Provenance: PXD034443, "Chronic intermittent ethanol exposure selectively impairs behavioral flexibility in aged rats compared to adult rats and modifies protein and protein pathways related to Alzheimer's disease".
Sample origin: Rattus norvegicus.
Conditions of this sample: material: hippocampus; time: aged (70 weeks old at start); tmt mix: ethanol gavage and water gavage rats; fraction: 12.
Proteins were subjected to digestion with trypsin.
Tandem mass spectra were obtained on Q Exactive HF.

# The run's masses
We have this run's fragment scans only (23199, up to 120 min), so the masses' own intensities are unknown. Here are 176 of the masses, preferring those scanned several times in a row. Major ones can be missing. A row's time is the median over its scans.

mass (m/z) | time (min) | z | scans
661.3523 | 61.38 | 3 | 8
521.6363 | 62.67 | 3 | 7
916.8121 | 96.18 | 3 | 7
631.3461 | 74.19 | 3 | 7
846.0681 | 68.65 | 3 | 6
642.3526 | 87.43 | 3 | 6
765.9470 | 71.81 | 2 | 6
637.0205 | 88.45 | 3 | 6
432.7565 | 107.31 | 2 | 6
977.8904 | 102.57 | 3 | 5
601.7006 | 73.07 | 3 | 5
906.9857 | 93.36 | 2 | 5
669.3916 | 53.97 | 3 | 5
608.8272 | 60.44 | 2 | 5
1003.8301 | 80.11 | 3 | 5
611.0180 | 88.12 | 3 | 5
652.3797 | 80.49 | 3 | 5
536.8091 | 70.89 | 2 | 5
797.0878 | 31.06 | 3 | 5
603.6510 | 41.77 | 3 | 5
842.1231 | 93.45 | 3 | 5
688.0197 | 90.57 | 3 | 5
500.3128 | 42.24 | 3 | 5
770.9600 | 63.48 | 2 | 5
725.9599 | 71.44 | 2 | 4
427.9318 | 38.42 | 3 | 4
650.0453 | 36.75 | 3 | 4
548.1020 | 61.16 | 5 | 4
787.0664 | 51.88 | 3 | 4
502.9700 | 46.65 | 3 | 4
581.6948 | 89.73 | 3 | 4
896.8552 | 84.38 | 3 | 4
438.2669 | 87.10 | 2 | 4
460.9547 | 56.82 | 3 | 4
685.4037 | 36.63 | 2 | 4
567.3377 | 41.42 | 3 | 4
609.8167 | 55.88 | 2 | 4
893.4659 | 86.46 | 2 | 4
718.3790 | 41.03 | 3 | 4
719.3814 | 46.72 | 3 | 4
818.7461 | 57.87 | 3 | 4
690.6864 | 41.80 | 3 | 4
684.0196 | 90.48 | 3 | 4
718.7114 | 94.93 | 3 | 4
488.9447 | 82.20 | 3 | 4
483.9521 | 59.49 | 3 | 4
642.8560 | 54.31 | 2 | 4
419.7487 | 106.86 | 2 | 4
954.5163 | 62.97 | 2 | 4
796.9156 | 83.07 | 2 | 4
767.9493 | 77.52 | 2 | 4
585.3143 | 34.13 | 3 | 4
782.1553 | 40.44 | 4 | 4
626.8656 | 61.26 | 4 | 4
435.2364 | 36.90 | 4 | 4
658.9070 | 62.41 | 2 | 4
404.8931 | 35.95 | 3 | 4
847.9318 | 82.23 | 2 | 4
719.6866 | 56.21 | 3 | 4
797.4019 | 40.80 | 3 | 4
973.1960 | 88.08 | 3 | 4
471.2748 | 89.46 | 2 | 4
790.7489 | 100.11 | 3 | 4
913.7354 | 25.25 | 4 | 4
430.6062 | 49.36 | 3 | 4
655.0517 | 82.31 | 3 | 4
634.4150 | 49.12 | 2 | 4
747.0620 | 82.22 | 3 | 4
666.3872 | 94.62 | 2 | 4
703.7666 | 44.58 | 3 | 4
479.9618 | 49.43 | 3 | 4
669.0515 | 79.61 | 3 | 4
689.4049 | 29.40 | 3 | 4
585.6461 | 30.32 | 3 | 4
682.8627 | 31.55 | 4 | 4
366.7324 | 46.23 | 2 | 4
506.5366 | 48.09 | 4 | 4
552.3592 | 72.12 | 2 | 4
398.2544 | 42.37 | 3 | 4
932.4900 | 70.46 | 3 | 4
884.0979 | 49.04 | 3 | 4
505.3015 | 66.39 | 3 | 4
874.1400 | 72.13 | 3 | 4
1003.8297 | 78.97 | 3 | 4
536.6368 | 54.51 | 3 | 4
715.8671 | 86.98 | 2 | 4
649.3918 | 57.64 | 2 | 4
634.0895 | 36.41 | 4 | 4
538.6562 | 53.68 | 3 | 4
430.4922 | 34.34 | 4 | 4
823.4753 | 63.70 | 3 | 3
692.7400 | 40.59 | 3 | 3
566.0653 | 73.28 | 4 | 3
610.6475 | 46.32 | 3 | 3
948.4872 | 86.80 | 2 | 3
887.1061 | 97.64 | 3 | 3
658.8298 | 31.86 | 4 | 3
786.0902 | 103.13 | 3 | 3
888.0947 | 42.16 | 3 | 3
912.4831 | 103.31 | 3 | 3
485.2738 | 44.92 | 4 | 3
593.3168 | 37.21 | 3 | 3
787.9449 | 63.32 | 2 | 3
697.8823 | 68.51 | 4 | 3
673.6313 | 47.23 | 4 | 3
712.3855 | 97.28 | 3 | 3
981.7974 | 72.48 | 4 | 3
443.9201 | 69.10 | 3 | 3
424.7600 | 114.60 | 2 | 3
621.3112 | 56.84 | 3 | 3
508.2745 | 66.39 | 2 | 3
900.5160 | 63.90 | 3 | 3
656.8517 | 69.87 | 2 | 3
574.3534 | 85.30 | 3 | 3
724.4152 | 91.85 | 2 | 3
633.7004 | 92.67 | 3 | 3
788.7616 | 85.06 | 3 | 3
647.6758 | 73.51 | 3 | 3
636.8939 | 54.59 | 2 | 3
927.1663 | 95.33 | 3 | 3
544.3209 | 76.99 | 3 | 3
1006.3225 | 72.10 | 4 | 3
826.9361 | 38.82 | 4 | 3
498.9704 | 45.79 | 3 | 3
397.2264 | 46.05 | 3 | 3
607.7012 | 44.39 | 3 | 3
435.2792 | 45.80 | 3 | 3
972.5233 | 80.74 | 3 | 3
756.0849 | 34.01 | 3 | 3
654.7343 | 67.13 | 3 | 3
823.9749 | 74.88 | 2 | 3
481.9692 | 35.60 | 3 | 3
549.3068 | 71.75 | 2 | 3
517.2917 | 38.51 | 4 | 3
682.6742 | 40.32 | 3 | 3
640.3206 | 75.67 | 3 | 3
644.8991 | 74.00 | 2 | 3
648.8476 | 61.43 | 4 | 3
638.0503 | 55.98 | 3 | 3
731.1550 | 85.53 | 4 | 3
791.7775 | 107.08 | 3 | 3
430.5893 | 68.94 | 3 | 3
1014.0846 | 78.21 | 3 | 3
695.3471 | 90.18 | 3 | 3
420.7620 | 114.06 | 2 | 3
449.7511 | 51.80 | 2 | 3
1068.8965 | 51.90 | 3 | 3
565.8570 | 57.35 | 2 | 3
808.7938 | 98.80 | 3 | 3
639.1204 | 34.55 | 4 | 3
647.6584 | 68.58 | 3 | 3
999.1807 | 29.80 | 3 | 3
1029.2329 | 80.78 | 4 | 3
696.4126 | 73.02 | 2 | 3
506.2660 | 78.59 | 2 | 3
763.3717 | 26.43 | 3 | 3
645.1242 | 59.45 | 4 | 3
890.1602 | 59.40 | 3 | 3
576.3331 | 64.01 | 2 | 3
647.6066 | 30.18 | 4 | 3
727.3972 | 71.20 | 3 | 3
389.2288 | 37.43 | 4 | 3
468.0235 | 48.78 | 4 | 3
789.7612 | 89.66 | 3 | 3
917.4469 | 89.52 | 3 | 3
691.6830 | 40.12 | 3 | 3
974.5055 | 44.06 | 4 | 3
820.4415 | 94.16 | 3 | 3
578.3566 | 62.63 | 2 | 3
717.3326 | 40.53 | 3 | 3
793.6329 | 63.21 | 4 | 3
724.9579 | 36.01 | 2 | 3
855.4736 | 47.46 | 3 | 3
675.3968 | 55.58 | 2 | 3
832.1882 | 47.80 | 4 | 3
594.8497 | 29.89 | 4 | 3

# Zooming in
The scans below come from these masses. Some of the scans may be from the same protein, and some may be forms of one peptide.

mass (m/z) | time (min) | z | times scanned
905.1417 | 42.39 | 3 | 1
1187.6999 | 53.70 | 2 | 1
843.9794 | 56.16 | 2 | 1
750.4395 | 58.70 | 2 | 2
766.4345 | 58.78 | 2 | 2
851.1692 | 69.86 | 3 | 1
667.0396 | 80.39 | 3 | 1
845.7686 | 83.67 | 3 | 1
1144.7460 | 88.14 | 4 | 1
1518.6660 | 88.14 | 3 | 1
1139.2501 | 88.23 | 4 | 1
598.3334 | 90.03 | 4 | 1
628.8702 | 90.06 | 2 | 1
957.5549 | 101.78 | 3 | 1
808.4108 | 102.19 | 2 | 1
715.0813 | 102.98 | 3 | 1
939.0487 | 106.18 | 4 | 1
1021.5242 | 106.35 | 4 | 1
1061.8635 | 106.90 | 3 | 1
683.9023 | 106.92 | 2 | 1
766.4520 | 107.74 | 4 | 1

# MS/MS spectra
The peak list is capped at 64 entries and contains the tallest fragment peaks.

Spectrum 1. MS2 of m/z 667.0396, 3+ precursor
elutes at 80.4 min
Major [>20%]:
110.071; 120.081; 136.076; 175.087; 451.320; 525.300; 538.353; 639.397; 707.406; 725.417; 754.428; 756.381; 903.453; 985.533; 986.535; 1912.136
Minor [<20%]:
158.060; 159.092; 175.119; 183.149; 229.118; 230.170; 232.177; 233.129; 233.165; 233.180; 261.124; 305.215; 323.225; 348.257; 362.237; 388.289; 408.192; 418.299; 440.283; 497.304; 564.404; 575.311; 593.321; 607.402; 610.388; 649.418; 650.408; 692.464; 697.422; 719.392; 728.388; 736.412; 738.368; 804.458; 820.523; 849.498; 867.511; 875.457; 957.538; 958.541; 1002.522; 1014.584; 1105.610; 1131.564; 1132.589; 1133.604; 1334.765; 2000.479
Annotated peaks: y_1 at 451.320, y_2 at 538.353, y_3 at 639.397, y_4 at 754.428, y_5 at 867.511, y_6 at 1014.584, b_1 at 362.237, b_2 at 525.300, b_4 at 725.417, b_6 at 985.533, y_4-H2O at 736.412, y_5-H2O at 849.498, b_4-H2O at 707.406, b_5-H2O at 804.458, a_2 at 497.304, a_3 at 610.388, a_4 at 697.422, a_6 at 957.538, internal-IN(+0.98) at 229.118, internal-PY-CO at 233.129, internal-PY at 261.124, internal-PYF at 408.192, imm(F) at 120.081, imm(Y) at 136.076, cleaved tag at 305.215
Top candidate: (+304.21)-GYISPYFIN(+0.98)TSK(+304.21)
Posterior probability: 99%
Also possible: none

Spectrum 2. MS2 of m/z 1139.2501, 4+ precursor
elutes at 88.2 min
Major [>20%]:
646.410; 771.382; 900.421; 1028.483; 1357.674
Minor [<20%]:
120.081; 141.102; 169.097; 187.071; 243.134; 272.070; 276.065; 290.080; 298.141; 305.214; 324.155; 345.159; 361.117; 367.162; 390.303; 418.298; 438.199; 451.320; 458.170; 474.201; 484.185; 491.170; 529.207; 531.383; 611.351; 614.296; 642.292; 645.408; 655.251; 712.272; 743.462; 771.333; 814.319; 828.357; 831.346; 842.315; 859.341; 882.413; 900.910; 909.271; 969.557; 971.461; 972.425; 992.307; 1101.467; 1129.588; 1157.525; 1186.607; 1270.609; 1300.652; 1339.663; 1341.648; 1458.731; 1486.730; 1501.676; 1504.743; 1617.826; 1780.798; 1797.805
Annotated peaks: y_1 at 451.320, y_2 at 611.351, y_3 at 771.382, y_4 at 900.421, y_5 at 971.461, y_6 at 1028.483, y_7 at 1157.525, y_8 at 1270.609, y_9 at 1341.648, y_10 at 1501.676, b_1 at 418.298, b_2 at 531.383, b_3 at 646.410, b_4 at 743.462, b_6 at 969.557, b_7 at 1129.588, b_8 at 1186.607, b_9 at 1300.652, b_10 at 1357.674, b_11 at 1504.743, b_12 at 1617.826, y_4-H2O at 882.413, y_13-H2O at 1780.798, b_10-H2O at 1339.663, b_11-H2O at 1486.730, a_1 at 390.303, internal-PA-CO at 141.102, internal-PA at 169.097, internal-GE at 187.071, internal-IE at 243.134, internal-EC(+57.02)-H2O at 272.070, internal-C(+57.02)D at 276.065, internal-EC(+57.02) at 290.080, internal-PAE at 298.141, internal-PPE at 324.155, internal-C(+57.02)AL at 345.159, internal-AEC(+57.02) at 361.117, internal-PAEC(+57.02) at 458.170, internal-EC(+57.02)AL at 474.201, internal-PPEC(+57.02) at 484.185, internal-PAEC(+57.02)A at 529.207, internal-PAEC(+57.02)AL at 642.292, internal-PPEC(+57.02)GN at 655.251, imm(F) at 120.081, cleaved tag at 305.214
Top candidate: (+304.21)-LLDPPEC(+57.02)GNGFIETGEEC(+57.02)DC(+57.02)GTPAEC(+57.02)ALEGAEC(+57.02)C(+57.02)K(+304.21)
Posterior probability: 99%
Also possible: none

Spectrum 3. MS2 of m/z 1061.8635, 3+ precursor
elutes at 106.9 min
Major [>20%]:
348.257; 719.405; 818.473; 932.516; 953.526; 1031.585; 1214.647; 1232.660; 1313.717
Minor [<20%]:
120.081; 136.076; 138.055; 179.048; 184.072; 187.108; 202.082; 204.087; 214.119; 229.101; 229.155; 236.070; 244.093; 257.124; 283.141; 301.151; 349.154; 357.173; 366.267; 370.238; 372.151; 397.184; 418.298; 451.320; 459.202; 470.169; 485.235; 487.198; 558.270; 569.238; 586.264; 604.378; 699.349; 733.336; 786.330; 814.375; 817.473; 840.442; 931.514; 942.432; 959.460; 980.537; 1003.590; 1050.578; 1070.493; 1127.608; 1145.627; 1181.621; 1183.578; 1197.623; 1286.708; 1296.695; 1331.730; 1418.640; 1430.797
Annotated peaks: y_1 at 179.048, y_2 at 236.070, y_3 at 349.154, y_13 at 1418.640, b_1 at 418.298, b_2 at 604.378, b_3 at 719.405, b_4 at 818.473, b_5 at 932.516, b_6 at 1031.585, b_7 at 1145.627, b_8 at 1232.660, b_9 at 1331.730, b_10 at 1430.797, y_4-H2O at 459.202, b_7-H2O at 1127.608, b_8-H2O at 1214.647, b_9-H2O at 1313.717, a_6 at 1003.590, internal-NS-H2O at 184.072, internal-SV at 187.108, internal-NS at 202.082, internal-VN at 214.119, internal-PM at 229.101, internal-DQ at 244.093, internal-QQ at 257.124, internal-VNS-H2O at 283.141, internal-VNS at 301.151, internal-DQQ at 372.151, internal-LDQQ at 485.235, internal-PMGSN at 487.198, internal-PMGSNV at 586.264, imm(F) at 120.081
Top candidate: (+304.21)-IWDVNVNSVVSTFPMGSNVLDQQLGC(+57.02)
Posterior probability: 99%
Also possible: none

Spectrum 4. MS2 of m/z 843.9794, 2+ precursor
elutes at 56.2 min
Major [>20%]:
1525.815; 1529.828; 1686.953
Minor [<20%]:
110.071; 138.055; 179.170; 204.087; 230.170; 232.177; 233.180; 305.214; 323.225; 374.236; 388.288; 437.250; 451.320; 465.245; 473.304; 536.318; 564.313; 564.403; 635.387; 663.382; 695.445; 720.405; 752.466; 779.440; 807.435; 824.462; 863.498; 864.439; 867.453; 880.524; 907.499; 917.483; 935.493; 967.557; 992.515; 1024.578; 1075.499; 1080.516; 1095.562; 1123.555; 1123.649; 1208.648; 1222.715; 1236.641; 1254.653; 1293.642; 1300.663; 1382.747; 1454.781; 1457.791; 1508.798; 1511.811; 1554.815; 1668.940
Annotated peaks: y_1 at 451.320, y_2 at 564.403, y_3 at 695.445, y_4 at 752.466, y_5 at 880.524, y_6 at 967.557, y_7 at 1024.578, y_8 at 1123.649, y_9 at 1222.715, b_1 at 465.245, b_2 at 564.313, b_3 at 663.382, b_4 at 720.405, b_5 at 807.435, b_6 at 935.493, b_7 at 992.515, b_8 at 1123.555, b_9 at 1236.641, y_5-NH3 at 863.498, b_6-H2O at 917.483, a_1 at 437.250, a_2 at 536.318, a_3 at 635.387, a_5 at 779.440, a_6 at 907.499, a_8 at 1095.562, a_9 at 1208.648, prec at 1686.953, cleaved tag at 305.214
Top candidate: (+304.21)-C(+57.02)VVGSQGMLK(+304.21)
Posterior probability: 99%
Also possible: none

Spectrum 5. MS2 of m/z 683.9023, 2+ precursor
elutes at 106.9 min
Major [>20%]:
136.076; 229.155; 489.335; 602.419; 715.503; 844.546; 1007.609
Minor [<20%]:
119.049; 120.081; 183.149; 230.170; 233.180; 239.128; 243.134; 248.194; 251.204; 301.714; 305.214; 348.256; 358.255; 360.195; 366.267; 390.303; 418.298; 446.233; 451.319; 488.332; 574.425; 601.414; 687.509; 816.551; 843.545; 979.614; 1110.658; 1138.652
Annotated peaks: y_2 at 229.155, y_3 at 360.195, b_1 at 418.298, b_2 at 489.335, b_3 at 602.419, b_4 at 715.503, b_5 at 844.546, b_6 at 1007.609, b_7 at 1138.652, a_1 at 390.303, a_3 at 574.425, a_4 at 687.509, a_5 at 816.551, a_6 at 979.614, a_7 at 1110.658, internal-IE at 243.134, imm(Y) at 136.076, cleaved tag at 305.214
Top candidate: (+304.21)-LAIIEYMPL
Posterior probability: 99%
Also possible: none

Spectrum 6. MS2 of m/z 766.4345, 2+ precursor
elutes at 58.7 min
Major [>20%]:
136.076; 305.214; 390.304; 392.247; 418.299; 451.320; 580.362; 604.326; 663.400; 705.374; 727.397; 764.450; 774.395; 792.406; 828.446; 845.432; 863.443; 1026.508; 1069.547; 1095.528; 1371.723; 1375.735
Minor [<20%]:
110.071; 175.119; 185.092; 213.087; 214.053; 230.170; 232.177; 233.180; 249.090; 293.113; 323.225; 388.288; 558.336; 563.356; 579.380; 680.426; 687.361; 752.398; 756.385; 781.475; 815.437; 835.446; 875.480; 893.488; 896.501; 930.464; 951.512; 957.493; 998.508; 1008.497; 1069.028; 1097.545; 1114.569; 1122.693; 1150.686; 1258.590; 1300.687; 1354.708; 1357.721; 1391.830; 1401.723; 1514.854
Annotated peaks: y_1 at 451.320, y_2 at 579.380, y_3 at 680.426, y_4 at 781.475, y_5 at 896.501, y_6 at 1114.569, b_1 at 418.299, y_3-NH3 at 663.400, y_4-NH3 at 764.450, y_6-NH3 at 1097.545, a_1 at 390.304, cleaved tag at 305.214
Top candidate: (+304.21)-IW(+31.99)DTTQK(+304.21)
Posterior probability: 90%
Also possible: none

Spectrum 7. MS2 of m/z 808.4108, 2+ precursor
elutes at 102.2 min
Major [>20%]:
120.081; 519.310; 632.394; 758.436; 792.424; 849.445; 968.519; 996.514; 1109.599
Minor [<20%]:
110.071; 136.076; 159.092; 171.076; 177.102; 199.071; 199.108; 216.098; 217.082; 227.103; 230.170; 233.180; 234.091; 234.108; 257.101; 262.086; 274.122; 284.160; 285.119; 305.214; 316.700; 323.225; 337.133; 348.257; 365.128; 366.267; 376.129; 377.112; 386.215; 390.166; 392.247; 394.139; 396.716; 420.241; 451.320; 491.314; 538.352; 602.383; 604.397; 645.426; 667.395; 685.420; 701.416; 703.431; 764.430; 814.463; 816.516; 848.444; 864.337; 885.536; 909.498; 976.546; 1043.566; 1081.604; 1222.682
Annotated peaks: y_2 at 234.108, y_3 at 394.139, b_1 at 420.241, b_2 at 519.310, b_3 at 632.394, b_4 at 792.424, b_5 at 849.445, b_6 at 996.514, b_7 at 1109.599, b_8 at 1222.682, y_2-H2O at 216.098, y_2-NH3 at 217.082, y_3-H2O at 376.129, y_3-NH3 at 377.112, a_1 at 392.247, a_2 at 491.314, a_3 at 604.397, a_4 at 764.430, a_6 at 968.519, a_7 at 1081.604, internal-C(+57.02)T-CO at 234.091, internal-C(+57.02)T at 262.086, internal-LC(+57.02) at 274.122, internal-C(+57.02)GF at 365.128, imm(F) at 120.081, cleaved tag at 305.214
Top candidate: (+304.21)-DVLC(+57.02)GFLLC(+57.02)TN
Posterior probability: 99%
Also possible: none

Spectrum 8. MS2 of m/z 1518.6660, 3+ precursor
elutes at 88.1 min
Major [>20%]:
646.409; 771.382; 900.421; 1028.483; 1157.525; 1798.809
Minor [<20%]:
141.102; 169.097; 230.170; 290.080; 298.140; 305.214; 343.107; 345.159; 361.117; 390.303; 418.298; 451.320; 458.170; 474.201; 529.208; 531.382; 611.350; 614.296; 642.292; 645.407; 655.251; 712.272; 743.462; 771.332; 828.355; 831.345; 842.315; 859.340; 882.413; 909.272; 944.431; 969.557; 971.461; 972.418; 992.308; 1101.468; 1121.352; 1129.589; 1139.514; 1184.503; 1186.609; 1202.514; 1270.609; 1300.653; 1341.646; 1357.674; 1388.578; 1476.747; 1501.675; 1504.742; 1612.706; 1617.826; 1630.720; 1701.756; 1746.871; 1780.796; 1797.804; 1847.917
Same neutral mass as scan 2, in a different charge state and at about the same time. Shared peaks include scan 2's y_3, y_4, y_5, y_6, y_7, y_8, y_9 and y_10.
Annotated peaks: y_1 at 451.320, y_2 at 611.350, y_3 at 771.382, y_4 at 900.421, y_5 at 971.461, y_6 at 1028.483, y_7 at 1157.525, y_8 at 1270.609, y_9 at 1341.646, y_10 at 1501.675, y_11 at 1630.720, y_12 at 1701.756, y_13 at 1798.809, b_1 at 418.298, b_2 at 531.382, b_3 at 646.409, b_4 at 743.462, b_6 at 969.557, b_7 at 1129.589, b_8 at 1186.609, b_9 at 1300.653, b_10 at 1357.674, b_11 at 1504.742, b_12 at 1617.826, b_13 at 1746.871, b_14 at 1847.917, y_4-H2O at 882.413, y_7-H2O at 1139.514, y_11-H2O at 1612.706, y_13-H2O at 1780.796, a_1 at 390.303, a_11 at 1476.747, internal-PA-CO at 141.102, internal-PA at 169.097, internal-EC(+57.02) at 290.080, internal-PAE at 298.140, internal-AEC(+57.02)-H2O at 343.107, internal-C(+57.02)AL at 345.159, internal-AEC(+57.02) at 361.117, internal-PAEC(+57.02) at 458.170, internal-EC(+57.02)AL at 474.201, internal-PAEC(+57.02)A at 529.208, internal-PAEC(+57.02)AL at 642.292, internal-PPEC(+57.02)GN at 655.251, cleaved tag at 305.214
Top candidate: (+304.21)-LLDPPEC(+57.02)GNGFIETGEEC(+57.02)DC(+57.02)GTPAEC(+57.02)ALEGAEC(+57.02)C(+57.02)K(+304.21)
Posterior probability: 99%
Also possible: none

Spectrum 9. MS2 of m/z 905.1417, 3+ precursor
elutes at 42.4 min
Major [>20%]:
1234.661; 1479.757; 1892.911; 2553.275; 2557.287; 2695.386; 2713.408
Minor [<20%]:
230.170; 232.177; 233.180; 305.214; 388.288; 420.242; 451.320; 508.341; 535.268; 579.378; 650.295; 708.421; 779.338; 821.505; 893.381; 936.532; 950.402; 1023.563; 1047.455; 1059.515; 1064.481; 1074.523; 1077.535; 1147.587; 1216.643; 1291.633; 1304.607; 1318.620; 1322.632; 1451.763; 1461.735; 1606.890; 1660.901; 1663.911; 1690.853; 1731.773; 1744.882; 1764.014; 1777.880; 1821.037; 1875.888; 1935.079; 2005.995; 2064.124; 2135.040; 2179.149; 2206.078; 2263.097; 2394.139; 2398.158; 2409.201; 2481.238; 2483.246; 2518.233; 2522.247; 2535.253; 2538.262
Annotated peaks: y_1 at 451.320, y_2 at 508.341, y_3 at 579.378, y_4 at 708.421, y_5 at 821.505, y_6 at 936.532, y_7 at 1023.563, y_9 at 1234.661, y_11 at 1764.014, y_12 at 1821.037, y_13 at 1935.079, y_14 at 2064.124, y_15 at 2179.149, y_16 2+ at 1147.587, b_1 at 420.242, b_2 at 535.268, b_3 at 650.295, b_4 at 779.338, b_5 at 893.381, b_6 at 950.402, b_7 at 1047.455, b_8 at 1479.757, b_10 at 1690.853, b_11 at 1777.880, b_12 at 1892.911, b_13 at 2005.995, b_14 at 2135.040, b_15 at 2206.078, b_16 at 2263.097, y_9-H2O at 1216.643, b_8-H2O at 1461.735, b_12-NH3 at 1875.888, b_14-NH3 2+ at 1059.515, a_8 at 1451.763, prec at 2713.408, cleaved tag at 305.214
Top candidate: (+304.21)-DDDENGPK(+304.21)PNSDLEAGK(+304.21)
Posterior probability: 99%
Also possible: none

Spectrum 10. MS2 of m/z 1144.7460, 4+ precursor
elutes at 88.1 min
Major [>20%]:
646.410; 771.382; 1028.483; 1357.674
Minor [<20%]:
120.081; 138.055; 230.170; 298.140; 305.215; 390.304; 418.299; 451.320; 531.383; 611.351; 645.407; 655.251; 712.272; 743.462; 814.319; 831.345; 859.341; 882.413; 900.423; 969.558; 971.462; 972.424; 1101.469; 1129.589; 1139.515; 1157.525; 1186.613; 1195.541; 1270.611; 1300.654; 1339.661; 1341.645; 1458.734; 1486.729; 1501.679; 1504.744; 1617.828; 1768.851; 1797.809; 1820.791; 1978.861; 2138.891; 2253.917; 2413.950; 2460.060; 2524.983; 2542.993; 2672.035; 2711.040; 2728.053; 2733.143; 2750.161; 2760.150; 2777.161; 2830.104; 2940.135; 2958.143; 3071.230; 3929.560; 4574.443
Compared with scan 8, this peptide measures about 21.98 Da heavier. The peaks in common include that scan's y_3, y_4, y_5, y_6, y_7, y_8, y_9 and y_10. Shifted by that mass: that scan's y_13 to 1820.791.
Annotated peaks: y_1 at 451.320, y_2 at 611.351, y_3 at 771.382, y_4 at 900.423, y_5 at 971.462, y_6 at 1028.483, y_7 at 1157.525, y_8 at 1270.611, y_9 at 1341.645, y_10 at 1501.679, y_13 at 1820.791, y_15 at 1978.861, y_16 at 2138.891, y_17 at 2253.917, y_18 at 2413.950, y_19 at 2542.993, y_20 at 2672.035, y_22 at 2830.104, b_1 at 418.299, b_2 at 531.383, b_3 at 646.410, b_4 at 743.462, b_6 at 969.558, b_7 at 1129.589, b_8 at 1186.613, b_9 at 1300.654, b_10 at 1357.674, b_11 at 1504.744, b_12 at 1617.828, y_4-H2O at 882.413, y_7-H2O at 1139.515, y_19-H2O at 2524.983, y_21-H2O at 2711.040, b_10-H2O at 1339.661, b_11-H2O at 1486.729, a_1 at 390.304, internal-PPEC(+57.02)GN at 655.251, imm(F) at 120.081, cleaved tag at 305.215
Top candidate: (+304.21)-LLDPPEC(+57.02)GNGFIETGEEC(+57.02)DC(+57.02)GTPAEC(+57.02)ALEGAEC(+57.02)C(+57.02)K(+304.21), carrying a sodium ion in place of a proton (+21.982 Da) at an undetermined site
Posterior probability: 90%
Also possible: none

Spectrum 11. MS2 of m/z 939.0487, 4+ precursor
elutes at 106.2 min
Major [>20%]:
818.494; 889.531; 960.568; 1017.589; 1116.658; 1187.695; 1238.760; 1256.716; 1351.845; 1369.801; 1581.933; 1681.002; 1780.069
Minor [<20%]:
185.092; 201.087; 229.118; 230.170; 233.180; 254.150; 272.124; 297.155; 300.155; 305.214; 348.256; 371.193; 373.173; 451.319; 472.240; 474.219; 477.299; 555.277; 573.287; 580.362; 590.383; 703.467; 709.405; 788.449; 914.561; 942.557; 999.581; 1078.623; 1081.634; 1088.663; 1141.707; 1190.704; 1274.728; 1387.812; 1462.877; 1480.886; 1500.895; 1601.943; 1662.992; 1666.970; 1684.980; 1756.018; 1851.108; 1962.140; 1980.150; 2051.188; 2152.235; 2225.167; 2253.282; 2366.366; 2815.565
Annotated peaks: y_1 at 451.319, y_2 at 580.362, y_3 at 709.405, y_4 at 1141.707, y_5 at 1238.760, y_6 at 1351.845, y_7 at 1480.886, y_8 at 1581.933, y_9 at 1681.002, y_10 at 1780.069, y_11 at 1851.108, y_12 at 1980.150, y_13 at 2051.188, y_14 at 2152.235, y_15 at 2253.282, y_16 at 2366.366, b_2 at 477.299, b_3 at 590.383, b_4 at 703.467, b_5 at 818.494, b_6 at 889.531, b_7 at 960.568, b_8 at 1017.589, b_9 at 1116.658, b_10 at 1187.695, b_11 at 1274.728, b_12 at 1387.812, b_13 at 1500.895, b_14 at 1601.943, y_7-H2O at 1462.877, y_9-H2O at 1662.992, y_12-H2O at 1962.140, b_7-H2O at 942.557, b_8-H2O at 999.581, b_11-H2O at 1256.716, b_12-H2O at 1369.801, b_15-H2O at 1684.980, b_16-H2O at 1756.018, a_9 at 1088.663, internal-AE at 201.087, internal-LD at 229.118, internal-AEA at 272.124, internal-LDA at 300.155, internal-LDAA at 371.193, internal-TAEA at 373.173, internal-PK(+304.21)EE at 788.449, cleaved tag at 305.214
Top candidate: (+304.21)-TALLDAAGVASLLTTAEAVVTEIPK(+304.21)EEK(+304.21)
Posterior probability: 99%
Also possible: none

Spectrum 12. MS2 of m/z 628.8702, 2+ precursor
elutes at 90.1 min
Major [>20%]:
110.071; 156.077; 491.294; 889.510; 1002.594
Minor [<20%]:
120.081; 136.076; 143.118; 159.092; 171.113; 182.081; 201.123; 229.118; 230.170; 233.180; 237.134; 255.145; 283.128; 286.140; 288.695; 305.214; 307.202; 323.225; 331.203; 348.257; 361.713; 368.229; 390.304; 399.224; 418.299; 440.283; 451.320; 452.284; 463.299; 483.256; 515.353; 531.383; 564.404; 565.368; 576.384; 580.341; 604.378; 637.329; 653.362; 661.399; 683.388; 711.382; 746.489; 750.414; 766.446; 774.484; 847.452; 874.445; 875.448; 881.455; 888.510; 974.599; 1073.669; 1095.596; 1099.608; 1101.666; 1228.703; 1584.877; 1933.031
Annotated peaks: y_1 at 156.077, y_2 at 255.145, y_3 at 368.229, y_4 at 483.256, y_6 at 653.362, y_7 at 766.446, b_1 at 491.294, b_2 at 604.378, b_3 at 661.399, b_4 at 774.484, b_5 at 889.510, b_6 at 1002.594, b_7 at 1101.666, y_2-H2O at 237.134, a_1 at 463.299, a_2 at 576.384, a_4 at 746.489, a_6 at 974.599, a_7 at 1073.669, internal-IG-CO at 143.118, internal-IG at 171.113, internal-LD-CO at 201.123, internal-LD at 229.118, internal-GLD at 286.140, internal-IGLD at 399.224, imm(H) at 110.071, imm(W) at 159.092, cleaved tag at 305.214
Top candidate: (+304.21)-WIGLDLVH
Posterior probability: 99%
Also possible: none

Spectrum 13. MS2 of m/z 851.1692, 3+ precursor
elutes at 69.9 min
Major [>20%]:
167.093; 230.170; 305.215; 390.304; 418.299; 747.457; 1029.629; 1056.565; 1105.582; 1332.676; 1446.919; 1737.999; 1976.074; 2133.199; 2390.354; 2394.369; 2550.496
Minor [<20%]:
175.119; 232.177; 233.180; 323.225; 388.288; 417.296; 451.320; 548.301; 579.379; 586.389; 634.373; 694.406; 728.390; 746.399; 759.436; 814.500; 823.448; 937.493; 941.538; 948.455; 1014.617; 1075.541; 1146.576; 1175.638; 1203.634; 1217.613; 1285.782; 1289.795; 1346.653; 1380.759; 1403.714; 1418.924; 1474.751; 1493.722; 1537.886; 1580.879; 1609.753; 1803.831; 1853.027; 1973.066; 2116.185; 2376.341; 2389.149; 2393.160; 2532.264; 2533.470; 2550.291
Annotated peaks: y_1 at 451.320, y_2 at 579.379, y_3 at 694.406, y_4 at 823.448, y_5 at 937.493, y_7 at 1105.582, y_8 at 1537.886, y_10 at 1737.999, y_11 at 1853.027, b_1 at 418.299, b_3 at 586.389, b_5 at 814.500, b_7 at 1014.617, b_8 at 1446.919, y_14-H2O at 2116.185, a_1 at 390.304, a_8 at 1418.924, cleaved tag at 305.215
Top candidate: (+304.21)-IPALDSLK(+304.21)PANEDQK(+304.21)
Posterior probability: 99%
Also possible: none

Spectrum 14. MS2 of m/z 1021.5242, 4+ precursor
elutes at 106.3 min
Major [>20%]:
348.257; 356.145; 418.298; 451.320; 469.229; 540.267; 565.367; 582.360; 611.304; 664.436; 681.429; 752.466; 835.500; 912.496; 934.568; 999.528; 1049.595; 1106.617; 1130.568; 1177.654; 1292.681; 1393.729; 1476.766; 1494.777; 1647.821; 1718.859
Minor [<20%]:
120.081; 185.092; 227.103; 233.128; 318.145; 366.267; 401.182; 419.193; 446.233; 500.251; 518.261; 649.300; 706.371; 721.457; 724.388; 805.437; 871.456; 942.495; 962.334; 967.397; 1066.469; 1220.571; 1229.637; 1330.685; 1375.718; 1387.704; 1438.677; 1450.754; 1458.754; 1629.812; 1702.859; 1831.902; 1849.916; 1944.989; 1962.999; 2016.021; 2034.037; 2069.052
Annotated peaks: y_1 at 451.320, y_2 at 582.360, y_3 at 681.429, y_4 at 752.466, y_5 at 912.496, y_6 at 999.528, y_7 at 1130.568, y_8 at 1229.637, y_9 at 1330.685, y_10 at 1387.704, y_12 at 1647.821, y_13 at 1718.859, b_1 at 418.298, b_2 at 565.367, b_3 at 664.436, b_4 at 721.457, b_5 at 835.500, b_6 at 934.568, b_7 at 1049.595, b_8 at 1106.617, b_9 at 1177.654, b_10 at 1292.681, b_11 at 1393.729, b_12 at 1494.777, b_15 at 1849.916, b_16 at 1962.999, b_17 at 2034.037, y_12-H2O at 1629.812, b_11-H2O at 1375.718, b_12-H2O at 1476.766, b_14-H2O at 1702.859, b_15-H2O at 1831.902, b_16-H2O at 1944.989, b_17-H2O at 2016.021, internal-PE at 227.103, internal-PYG at 318.145, internal-PEE at 356.145, internal-PYGT at 419.193, internal-PEEL at 469.229, internal-PYGTV at 518.261, internal-PEELA at 540.267, internal-PEELAA at 611.304, internal-PYGTVM at 649.300, imm(F) at 120.081
Top candidate: (+304.21)-IFVGNVDGADTTPEELAALFAPYGTVMSC(+57.02)AVMK(+304.21)
Posterior probability: 99%
Also possible: none

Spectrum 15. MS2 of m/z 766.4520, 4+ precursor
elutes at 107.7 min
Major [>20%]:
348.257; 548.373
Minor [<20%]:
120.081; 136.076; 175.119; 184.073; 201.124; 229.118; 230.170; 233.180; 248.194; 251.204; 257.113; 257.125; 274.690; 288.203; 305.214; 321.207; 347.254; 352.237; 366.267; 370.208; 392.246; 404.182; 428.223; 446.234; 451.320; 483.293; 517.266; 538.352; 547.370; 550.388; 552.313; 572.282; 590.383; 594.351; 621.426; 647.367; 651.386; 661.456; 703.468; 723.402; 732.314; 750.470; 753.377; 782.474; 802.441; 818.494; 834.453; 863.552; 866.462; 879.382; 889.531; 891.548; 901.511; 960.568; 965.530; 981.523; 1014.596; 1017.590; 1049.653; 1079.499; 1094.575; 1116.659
Relative to scan 11, this peptide measures about 690.39 Da lighter. Shared peaks include scan 11's b_3, b_4, b_5, b_6, b_7, b_8, b_9 and y_1. Shifted by that mass: scan 11's y_5 to 548.373 (y_2 here), y_6 to 661.456 (y_3 here), y_8 to 891.548 (y_5 here).
Annotated peaks: y_1 at 451.320, y_2 at 548.373, y_2 2+ at 274.690, y_3 at 661.456, y_5 at 891.548, b_3 at 590.383, b_4 at 703.468, b_5 at 818.494, b_6 at 889.531, b_7 at 960.568, b_8 at 1017.590, b_9 at 1116.659, y_17-H2O 2+ at 1014.596, cleaved tag at 305.214
Top candidate: (+304.21)-TALLDAAGVASLLTTAEAVVTEIPK(+304.21)
Posterior probability: 90%
Also possible: none

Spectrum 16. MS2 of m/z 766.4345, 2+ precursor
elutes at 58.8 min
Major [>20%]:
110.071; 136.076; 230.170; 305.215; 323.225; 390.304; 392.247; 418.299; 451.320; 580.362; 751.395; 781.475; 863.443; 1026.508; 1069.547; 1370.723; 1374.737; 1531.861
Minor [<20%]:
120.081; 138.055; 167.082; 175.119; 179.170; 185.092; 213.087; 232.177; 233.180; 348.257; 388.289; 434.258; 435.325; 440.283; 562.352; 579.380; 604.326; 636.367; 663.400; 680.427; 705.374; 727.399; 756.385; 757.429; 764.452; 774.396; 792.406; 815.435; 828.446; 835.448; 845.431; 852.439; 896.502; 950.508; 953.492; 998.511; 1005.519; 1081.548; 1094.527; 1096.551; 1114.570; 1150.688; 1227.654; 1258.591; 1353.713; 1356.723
Same precursor as scan 6 and at about the same time. Recurring here: that scan's b_1, y_1, y_2, y_3, y_4, y_5 and y_6.
Annotated peaks: y_1 at 451.320, y_2 at 579.380, y_3 at 680.427, y_4 at 781.475, y_5 at 896.502, y_6 at 1114.570, b_1 at 418.299, b_2 at 636.367, b_3 at 751.395, b_4 at 852.439, b_5 at 953.492, b_6 at 1081.548, y_2-NH3 at 562.352, y_3-NH3 at 663.400, y_4-NH3 at 764.452, y_6-H2O at 1096.551, a_1 at 390.304, prec-H2O 2+ at 757.429, prec at 1531.861, cleaved tag at 305.215
Top candidate: (+304.21)-IW(+31.99)DTTQK(+304.21)
Posterior probability: 90%
Also possible: none

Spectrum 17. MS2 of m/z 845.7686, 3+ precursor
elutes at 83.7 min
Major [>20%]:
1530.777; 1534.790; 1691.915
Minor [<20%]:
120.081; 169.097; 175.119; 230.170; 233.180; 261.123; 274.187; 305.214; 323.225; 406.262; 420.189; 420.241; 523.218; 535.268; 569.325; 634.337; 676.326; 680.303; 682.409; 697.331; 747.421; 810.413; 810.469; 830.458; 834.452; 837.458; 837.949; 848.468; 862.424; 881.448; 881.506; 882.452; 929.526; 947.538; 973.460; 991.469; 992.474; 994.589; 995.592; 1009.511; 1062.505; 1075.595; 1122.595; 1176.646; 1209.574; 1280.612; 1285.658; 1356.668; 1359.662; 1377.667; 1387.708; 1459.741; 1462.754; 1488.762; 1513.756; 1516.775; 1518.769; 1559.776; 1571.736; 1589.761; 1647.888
Annotated peaks: y_1 at 175.119, y_2 at 274.187, y_6 at 676.326, y_8 at 862.424, y_9 at 991.469, y_10 at 1062.505, y_11 at 1209.574, y_12 at 1280.612, y_13 at 1377.667, b_5 at 830.458, b_6 at 929.526, y_9-H2O at 973.460, y_13-H2O at 1359.662, imm(F) at 120.081, cleaved tag at 305.214
Top candidate: (+304.21)-N(-17.03)DVITVQTPAFAESVTEGDVR
Posterior probability: 30%
Also possible: (+304.21)-NDVITVQ(-17.03)TPAFAESVTEGDVR - 5%
Too few site-determining ions to place the modification firmly.

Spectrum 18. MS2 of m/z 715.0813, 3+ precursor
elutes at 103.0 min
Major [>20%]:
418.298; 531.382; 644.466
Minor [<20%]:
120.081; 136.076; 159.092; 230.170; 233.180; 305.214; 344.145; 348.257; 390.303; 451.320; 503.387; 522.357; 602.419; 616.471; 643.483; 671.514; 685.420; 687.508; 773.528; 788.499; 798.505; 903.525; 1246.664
Annotated peaks: y_1 at 451.320, y_2 at 522.357, y_3 at 685.420, y_4 at 798.505, b_1 at 418.298, b_2 at 531.382, b_3 at 602.419, b_4 at 788.499, b_5 at 903.525, b_8 at 1246.664, a_1 at 390.303, a_2 at 503.387, internal-DLD at 344.145, imm(Y) at 136.076, imm(W) at 159.092, cleaved tag at 305.214
Top candidate: (+304.21)-LLAWDLDDVLYAK(+304.21)
Posterior probability: 99%
Also possible: none

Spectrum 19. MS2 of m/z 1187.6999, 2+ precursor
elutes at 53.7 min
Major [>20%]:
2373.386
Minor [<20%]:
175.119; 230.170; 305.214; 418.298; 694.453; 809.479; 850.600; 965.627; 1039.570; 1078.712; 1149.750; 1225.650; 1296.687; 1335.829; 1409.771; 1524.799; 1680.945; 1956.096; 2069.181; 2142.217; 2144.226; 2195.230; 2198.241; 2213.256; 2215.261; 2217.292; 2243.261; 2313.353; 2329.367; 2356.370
Annotated peaks: y_1 at 175.119, y_3 at 694.453, y_4 at 809.479, y_6 at 1039.570, y_7 at 1225.650, y_8 at 1296.687, y_9 at 1409.771, y_10 at 1524.799, b_1 at 418.298, b_2 at 850.600, b_3 at 965.627, b_4 at 1078.712, b_5 at 1149.750, b_6 at 1335.829, b_9 at 1680.945, cleaved tag at 305.214
Top candidate: (+304.21)-IK(+304.21)DIAWTEDSK(+304.21)R
Posterior probability: 99%
Also possible: none

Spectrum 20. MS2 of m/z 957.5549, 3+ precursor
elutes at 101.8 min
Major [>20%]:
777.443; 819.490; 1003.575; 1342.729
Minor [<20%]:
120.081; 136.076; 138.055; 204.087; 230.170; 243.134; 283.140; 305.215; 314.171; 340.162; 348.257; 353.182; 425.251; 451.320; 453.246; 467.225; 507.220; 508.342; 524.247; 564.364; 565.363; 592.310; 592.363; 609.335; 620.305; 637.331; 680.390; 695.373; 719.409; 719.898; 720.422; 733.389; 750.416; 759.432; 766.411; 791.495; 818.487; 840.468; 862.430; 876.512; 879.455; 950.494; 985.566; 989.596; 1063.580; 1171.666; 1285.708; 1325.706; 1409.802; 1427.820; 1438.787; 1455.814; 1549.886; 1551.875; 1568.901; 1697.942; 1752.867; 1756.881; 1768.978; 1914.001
Annotated peaks: y_1 at 451.320, y_2 at 508.342, y_3 at 565.363, y_4 at 680.390, y_5 at 777.443, y_6 at 876.512, y_7 at 989.596, b_3 at 592.363, b_4 at 720.422, b_5 at 819.490, b_7 at 1003.575, b_9 at 1171.666, b_10 at 1285.708, b_11 at 1342.729, b_12 at 1455.814, b_13 at 1568.901, b_14 at 1697.942, b_15 at 1768.978, y_5-H2O at 759.432, b_7-H2O at 985.566, b_11-NH3 at 1325.706, b_12-NH3 at 1438.787, b_13-NH3 at 1551.875, a_3 at 564.364, a_5 at 791.495, a_12 at 1427.820, internal-IE at 243.134, internal-PAN at 283.140, internal-IEA at 314.171, internal-PANG at 340.162, internal-PSPA at 353.182, internal-PANGI at 453.246, internal-PSPAN at 467.225, internal-PSPANG at 524.247, cleaved tag at 305.215
Top candidate: (+304.21)-TSVQVPSPANGIIEALLVPDGGK(+304.21)
Posterior probability: 99%
Also possible: none

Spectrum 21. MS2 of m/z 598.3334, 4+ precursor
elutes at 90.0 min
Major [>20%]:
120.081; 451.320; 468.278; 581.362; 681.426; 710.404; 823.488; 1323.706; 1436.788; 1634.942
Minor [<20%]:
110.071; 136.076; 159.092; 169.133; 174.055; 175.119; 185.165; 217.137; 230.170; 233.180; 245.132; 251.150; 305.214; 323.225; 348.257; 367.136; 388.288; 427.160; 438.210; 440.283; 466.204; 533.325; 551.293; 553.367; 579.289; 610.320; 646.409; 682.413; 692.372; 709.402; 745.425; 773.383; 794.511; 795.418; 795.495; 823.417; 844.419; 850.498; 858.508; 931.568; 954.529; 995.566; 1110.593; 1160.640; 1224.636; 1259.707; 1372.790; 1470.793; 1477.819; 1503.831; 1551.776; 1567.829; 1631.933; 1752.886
Annotated peaks: y_1 at 451.320, y_3 at 745.425, y_4 at 858.508, y_5 at 995.566, y_6 at 1110.593, y_7 at 1224.636, y_8 at 1323.706, y_9 at 1436.788, y_10 at 1567.829, b_1 at 468.278, b_2 at 581.362, b_3 at 710.404, b_4 at 823.488, b_5 at 954.529, y_3-CH4SO at 681.426, y_4-CH4SO at 794.511, y_5-CH4SO at 931.568, y_7-CH4SO at 1160.640, y_8-CH4SO at 1259.707, y_9-CH4SO at 1372.790, y_10-CH4SO at 1503.831, a_1 at 440.283, a_2 at 553.367, a_3 at 682.413, a_4 at 795.495, internal-LM-CO at 217.137, internal-LM at 245.132, internal-HL at 251.150, internal-NDH at 367.136, internal-VNDH at 466.204, imm(H) at 110.071, imm(F) at 120.081, imm(Y) at 136.076, cleaved tag at 305.214
Top candidate: (+304.21)-YIELMIVNDHLM(+15.99)FK(+304.21)
Posterior probability: 99%
Also possible: none

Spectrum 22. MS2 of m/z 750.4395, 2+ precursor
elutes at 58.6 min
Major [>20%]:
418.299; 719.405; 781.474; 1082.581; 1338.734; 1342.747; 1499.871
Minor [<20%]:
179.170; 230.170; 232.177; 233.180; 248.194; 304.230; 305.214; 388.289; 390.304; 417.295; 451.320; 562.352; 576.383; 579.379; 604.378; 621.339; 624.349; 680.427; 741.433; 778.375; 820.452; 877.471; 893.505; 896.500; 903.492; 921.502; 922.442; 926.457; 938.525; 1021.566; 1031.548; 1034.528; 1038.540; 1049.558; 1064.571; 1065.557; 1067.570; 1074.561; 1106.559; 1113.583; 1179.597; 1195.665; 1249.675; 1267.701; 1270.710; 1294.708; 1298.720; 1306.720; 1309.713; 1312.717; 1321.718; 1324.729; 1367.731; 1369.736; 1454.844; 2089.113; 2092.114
Relative to scan 6, this peptide measures about 31.99 Da lighter. Recurring here: that scan's b_1, y_1, y_2, y_3, y_4 and y_5. Moved by the same mass: that scan's y_6 to 1082.581.
Annotated peaks: y_1 at 451.320, y_2 at 579.379, y_3 at 680.427, y_4 at 781.474, y_5 at 896.500, y_6 at 1082.581, b_1 at 418.299, b_2 at 604.378, b_3 at 719.405, b_4 at 820.452, b_5 at 921.502, b_6 at 1049.558, y_2-NH3 at 562.352, y_6-H2O at 1064.571, y_6-NH3 at 1065.557, b_5-H2O at 903.492, b_6-H2O at 1031.548, a_1 at 390.304, a_2 at 576.383, a_5 at 893.505, a_6 at 1021.566, prec-H2O 2+ at 741.433, prec at 1499.871, cleaved tag at 305.214
Top candidate: (+304.21)-IWDTTQK(+304.21)
Posterior probability: 99%
Also possible: none

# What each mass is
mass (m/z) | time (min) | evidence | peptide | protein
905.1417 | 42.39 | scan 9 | (+304.21)-DDDENGPK(+304.21)PNSDLEAGK(+304.21) | Scn1a
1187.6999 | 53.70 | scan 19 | (+304.21)-IK(+304.21)DIAWTEDSK(+304.21)R | Wdr1
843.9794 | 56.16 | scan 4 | (+304.21)-C(+57.02)VVGSQGMLK(+304.21) | Tcp1
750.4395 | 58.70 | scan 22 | (+304.21)-IWDTTQK(+304.21) | Wdr1
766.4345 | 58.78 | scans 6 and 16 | (+304.21)-IW(+31.99)DTTQK(+304.21) | Wdr1
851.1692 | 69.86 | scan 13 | (+304.21)-IPALDSLK(+304.21)PANEDQK(+304.21) | Hspd1
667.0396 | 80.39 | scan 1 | (+304.21)-GYISPYFIN(+0.98)TSK(+304.21) | Hspd1
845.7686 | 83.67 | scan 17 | (+304.21)-N(-17.03)DVITVQTPAFAESVTEGDVR (only a guess) | Dlst, if the peptide is right
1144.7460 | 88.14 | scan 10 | (+304.21)-LLDPPEC(+57.02)GNGFIETGEEC(+57.02)DC(+57.02)GTPAEC(+57.02)ALEGAEC(+57.02)C(+57.02)K(+304.21) + a sodium ion in place of a proton (+21.982 Da) (site open) | Adam22
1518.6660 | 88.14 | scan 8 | (+304.21)-LLDPPEC(+57.02)GNGFIETGEEC(+57.02)DC(+57.02)GTPAEC(+57.02)ALEGAEC(+57.02)C(+57.02)K(+304.21) | Adam22
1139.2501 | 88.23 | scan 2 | (+304.21)-LLDPPEC(+57.02)GNGFIETGEEC(+57.02)DC(+57.02)GTPAEC(+57.02)ALEGAEC(+57.02)C(+57.02)K(+304.21) | Adam22
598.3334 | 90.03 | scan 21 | (+304.21)-YIELMIVNDHLM(+15.99)FK(+304.21) | Adam22
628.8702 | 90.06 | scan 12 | (+304.21)-WIGLDLVH | Tcp1
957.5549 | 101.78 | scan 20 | (+304.21)-TSVQVPSPANGIIEALLVPDGGK(+304.21) | Dlst
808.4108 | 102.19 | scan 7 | (+304.21)-DVLC(+57.02)GFLLC(+57.02)TN | Adam22
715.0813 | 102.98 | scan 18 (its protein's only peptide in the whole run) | (+304.21)-LLAWDLDDVLYAK(+304.21) | Gal3st3 (rests on one peptide)
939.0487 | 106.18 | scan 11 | (+304.21)-TALLDAAGVASLLTTAEAVVTEIPK(+304.21)EEK(+304.21) | Hspd1
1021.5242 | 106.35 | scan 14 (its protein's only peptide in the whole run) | (+304.21)-IFVGNVDGADTTPEELAALFAPYGTVMSC(+57.02)AVMK(+304.21) | Rbm14 (rests on one peptide)
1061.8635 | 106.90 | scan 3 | (+304.21)-IWDVNVNSVVSTFPMGSNVLDQQLGC(+57.02) | Wdr1
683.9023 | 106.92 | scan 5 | (+304.21)-LAIIEYMPL | Ppp2r1a
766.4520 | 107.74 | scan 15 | (+304.21)-TALLDAAGVASLLTTAEAVVTEIPK(+304.21) | Hspd1

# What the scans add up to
- Scans 1, 11, 13 and 15: 4 peptides of 60 kDa heat shock protein, mitochondrial (Hspd1, P63039). These scans cover residues 222-233, 448-462 and 527-554 of its 573 residues.
- Scans 2, 7, 8, 10 and 21: 3 peptides of ADAM metallopeptidase domain 22 (Adam22, A0A8I5Y6E8). These scans cover residues 237-250, 438-472 and 594-604 of its 967 residues.
- Scans 3, 6, 16, 19 and 22: 3 peptides of WD repeat-containing protein 1 (Wdr1, Q5RKI0). These scans cover residues 84-90, 105-116 and 260-285 of its 606 residues.
- Scans 4 and 12: 2 peptides of T-complex protein 1 subunit alpha (Tcp1, P28480). These scans cover residues 218-227 and 485-492 of its 556 residues.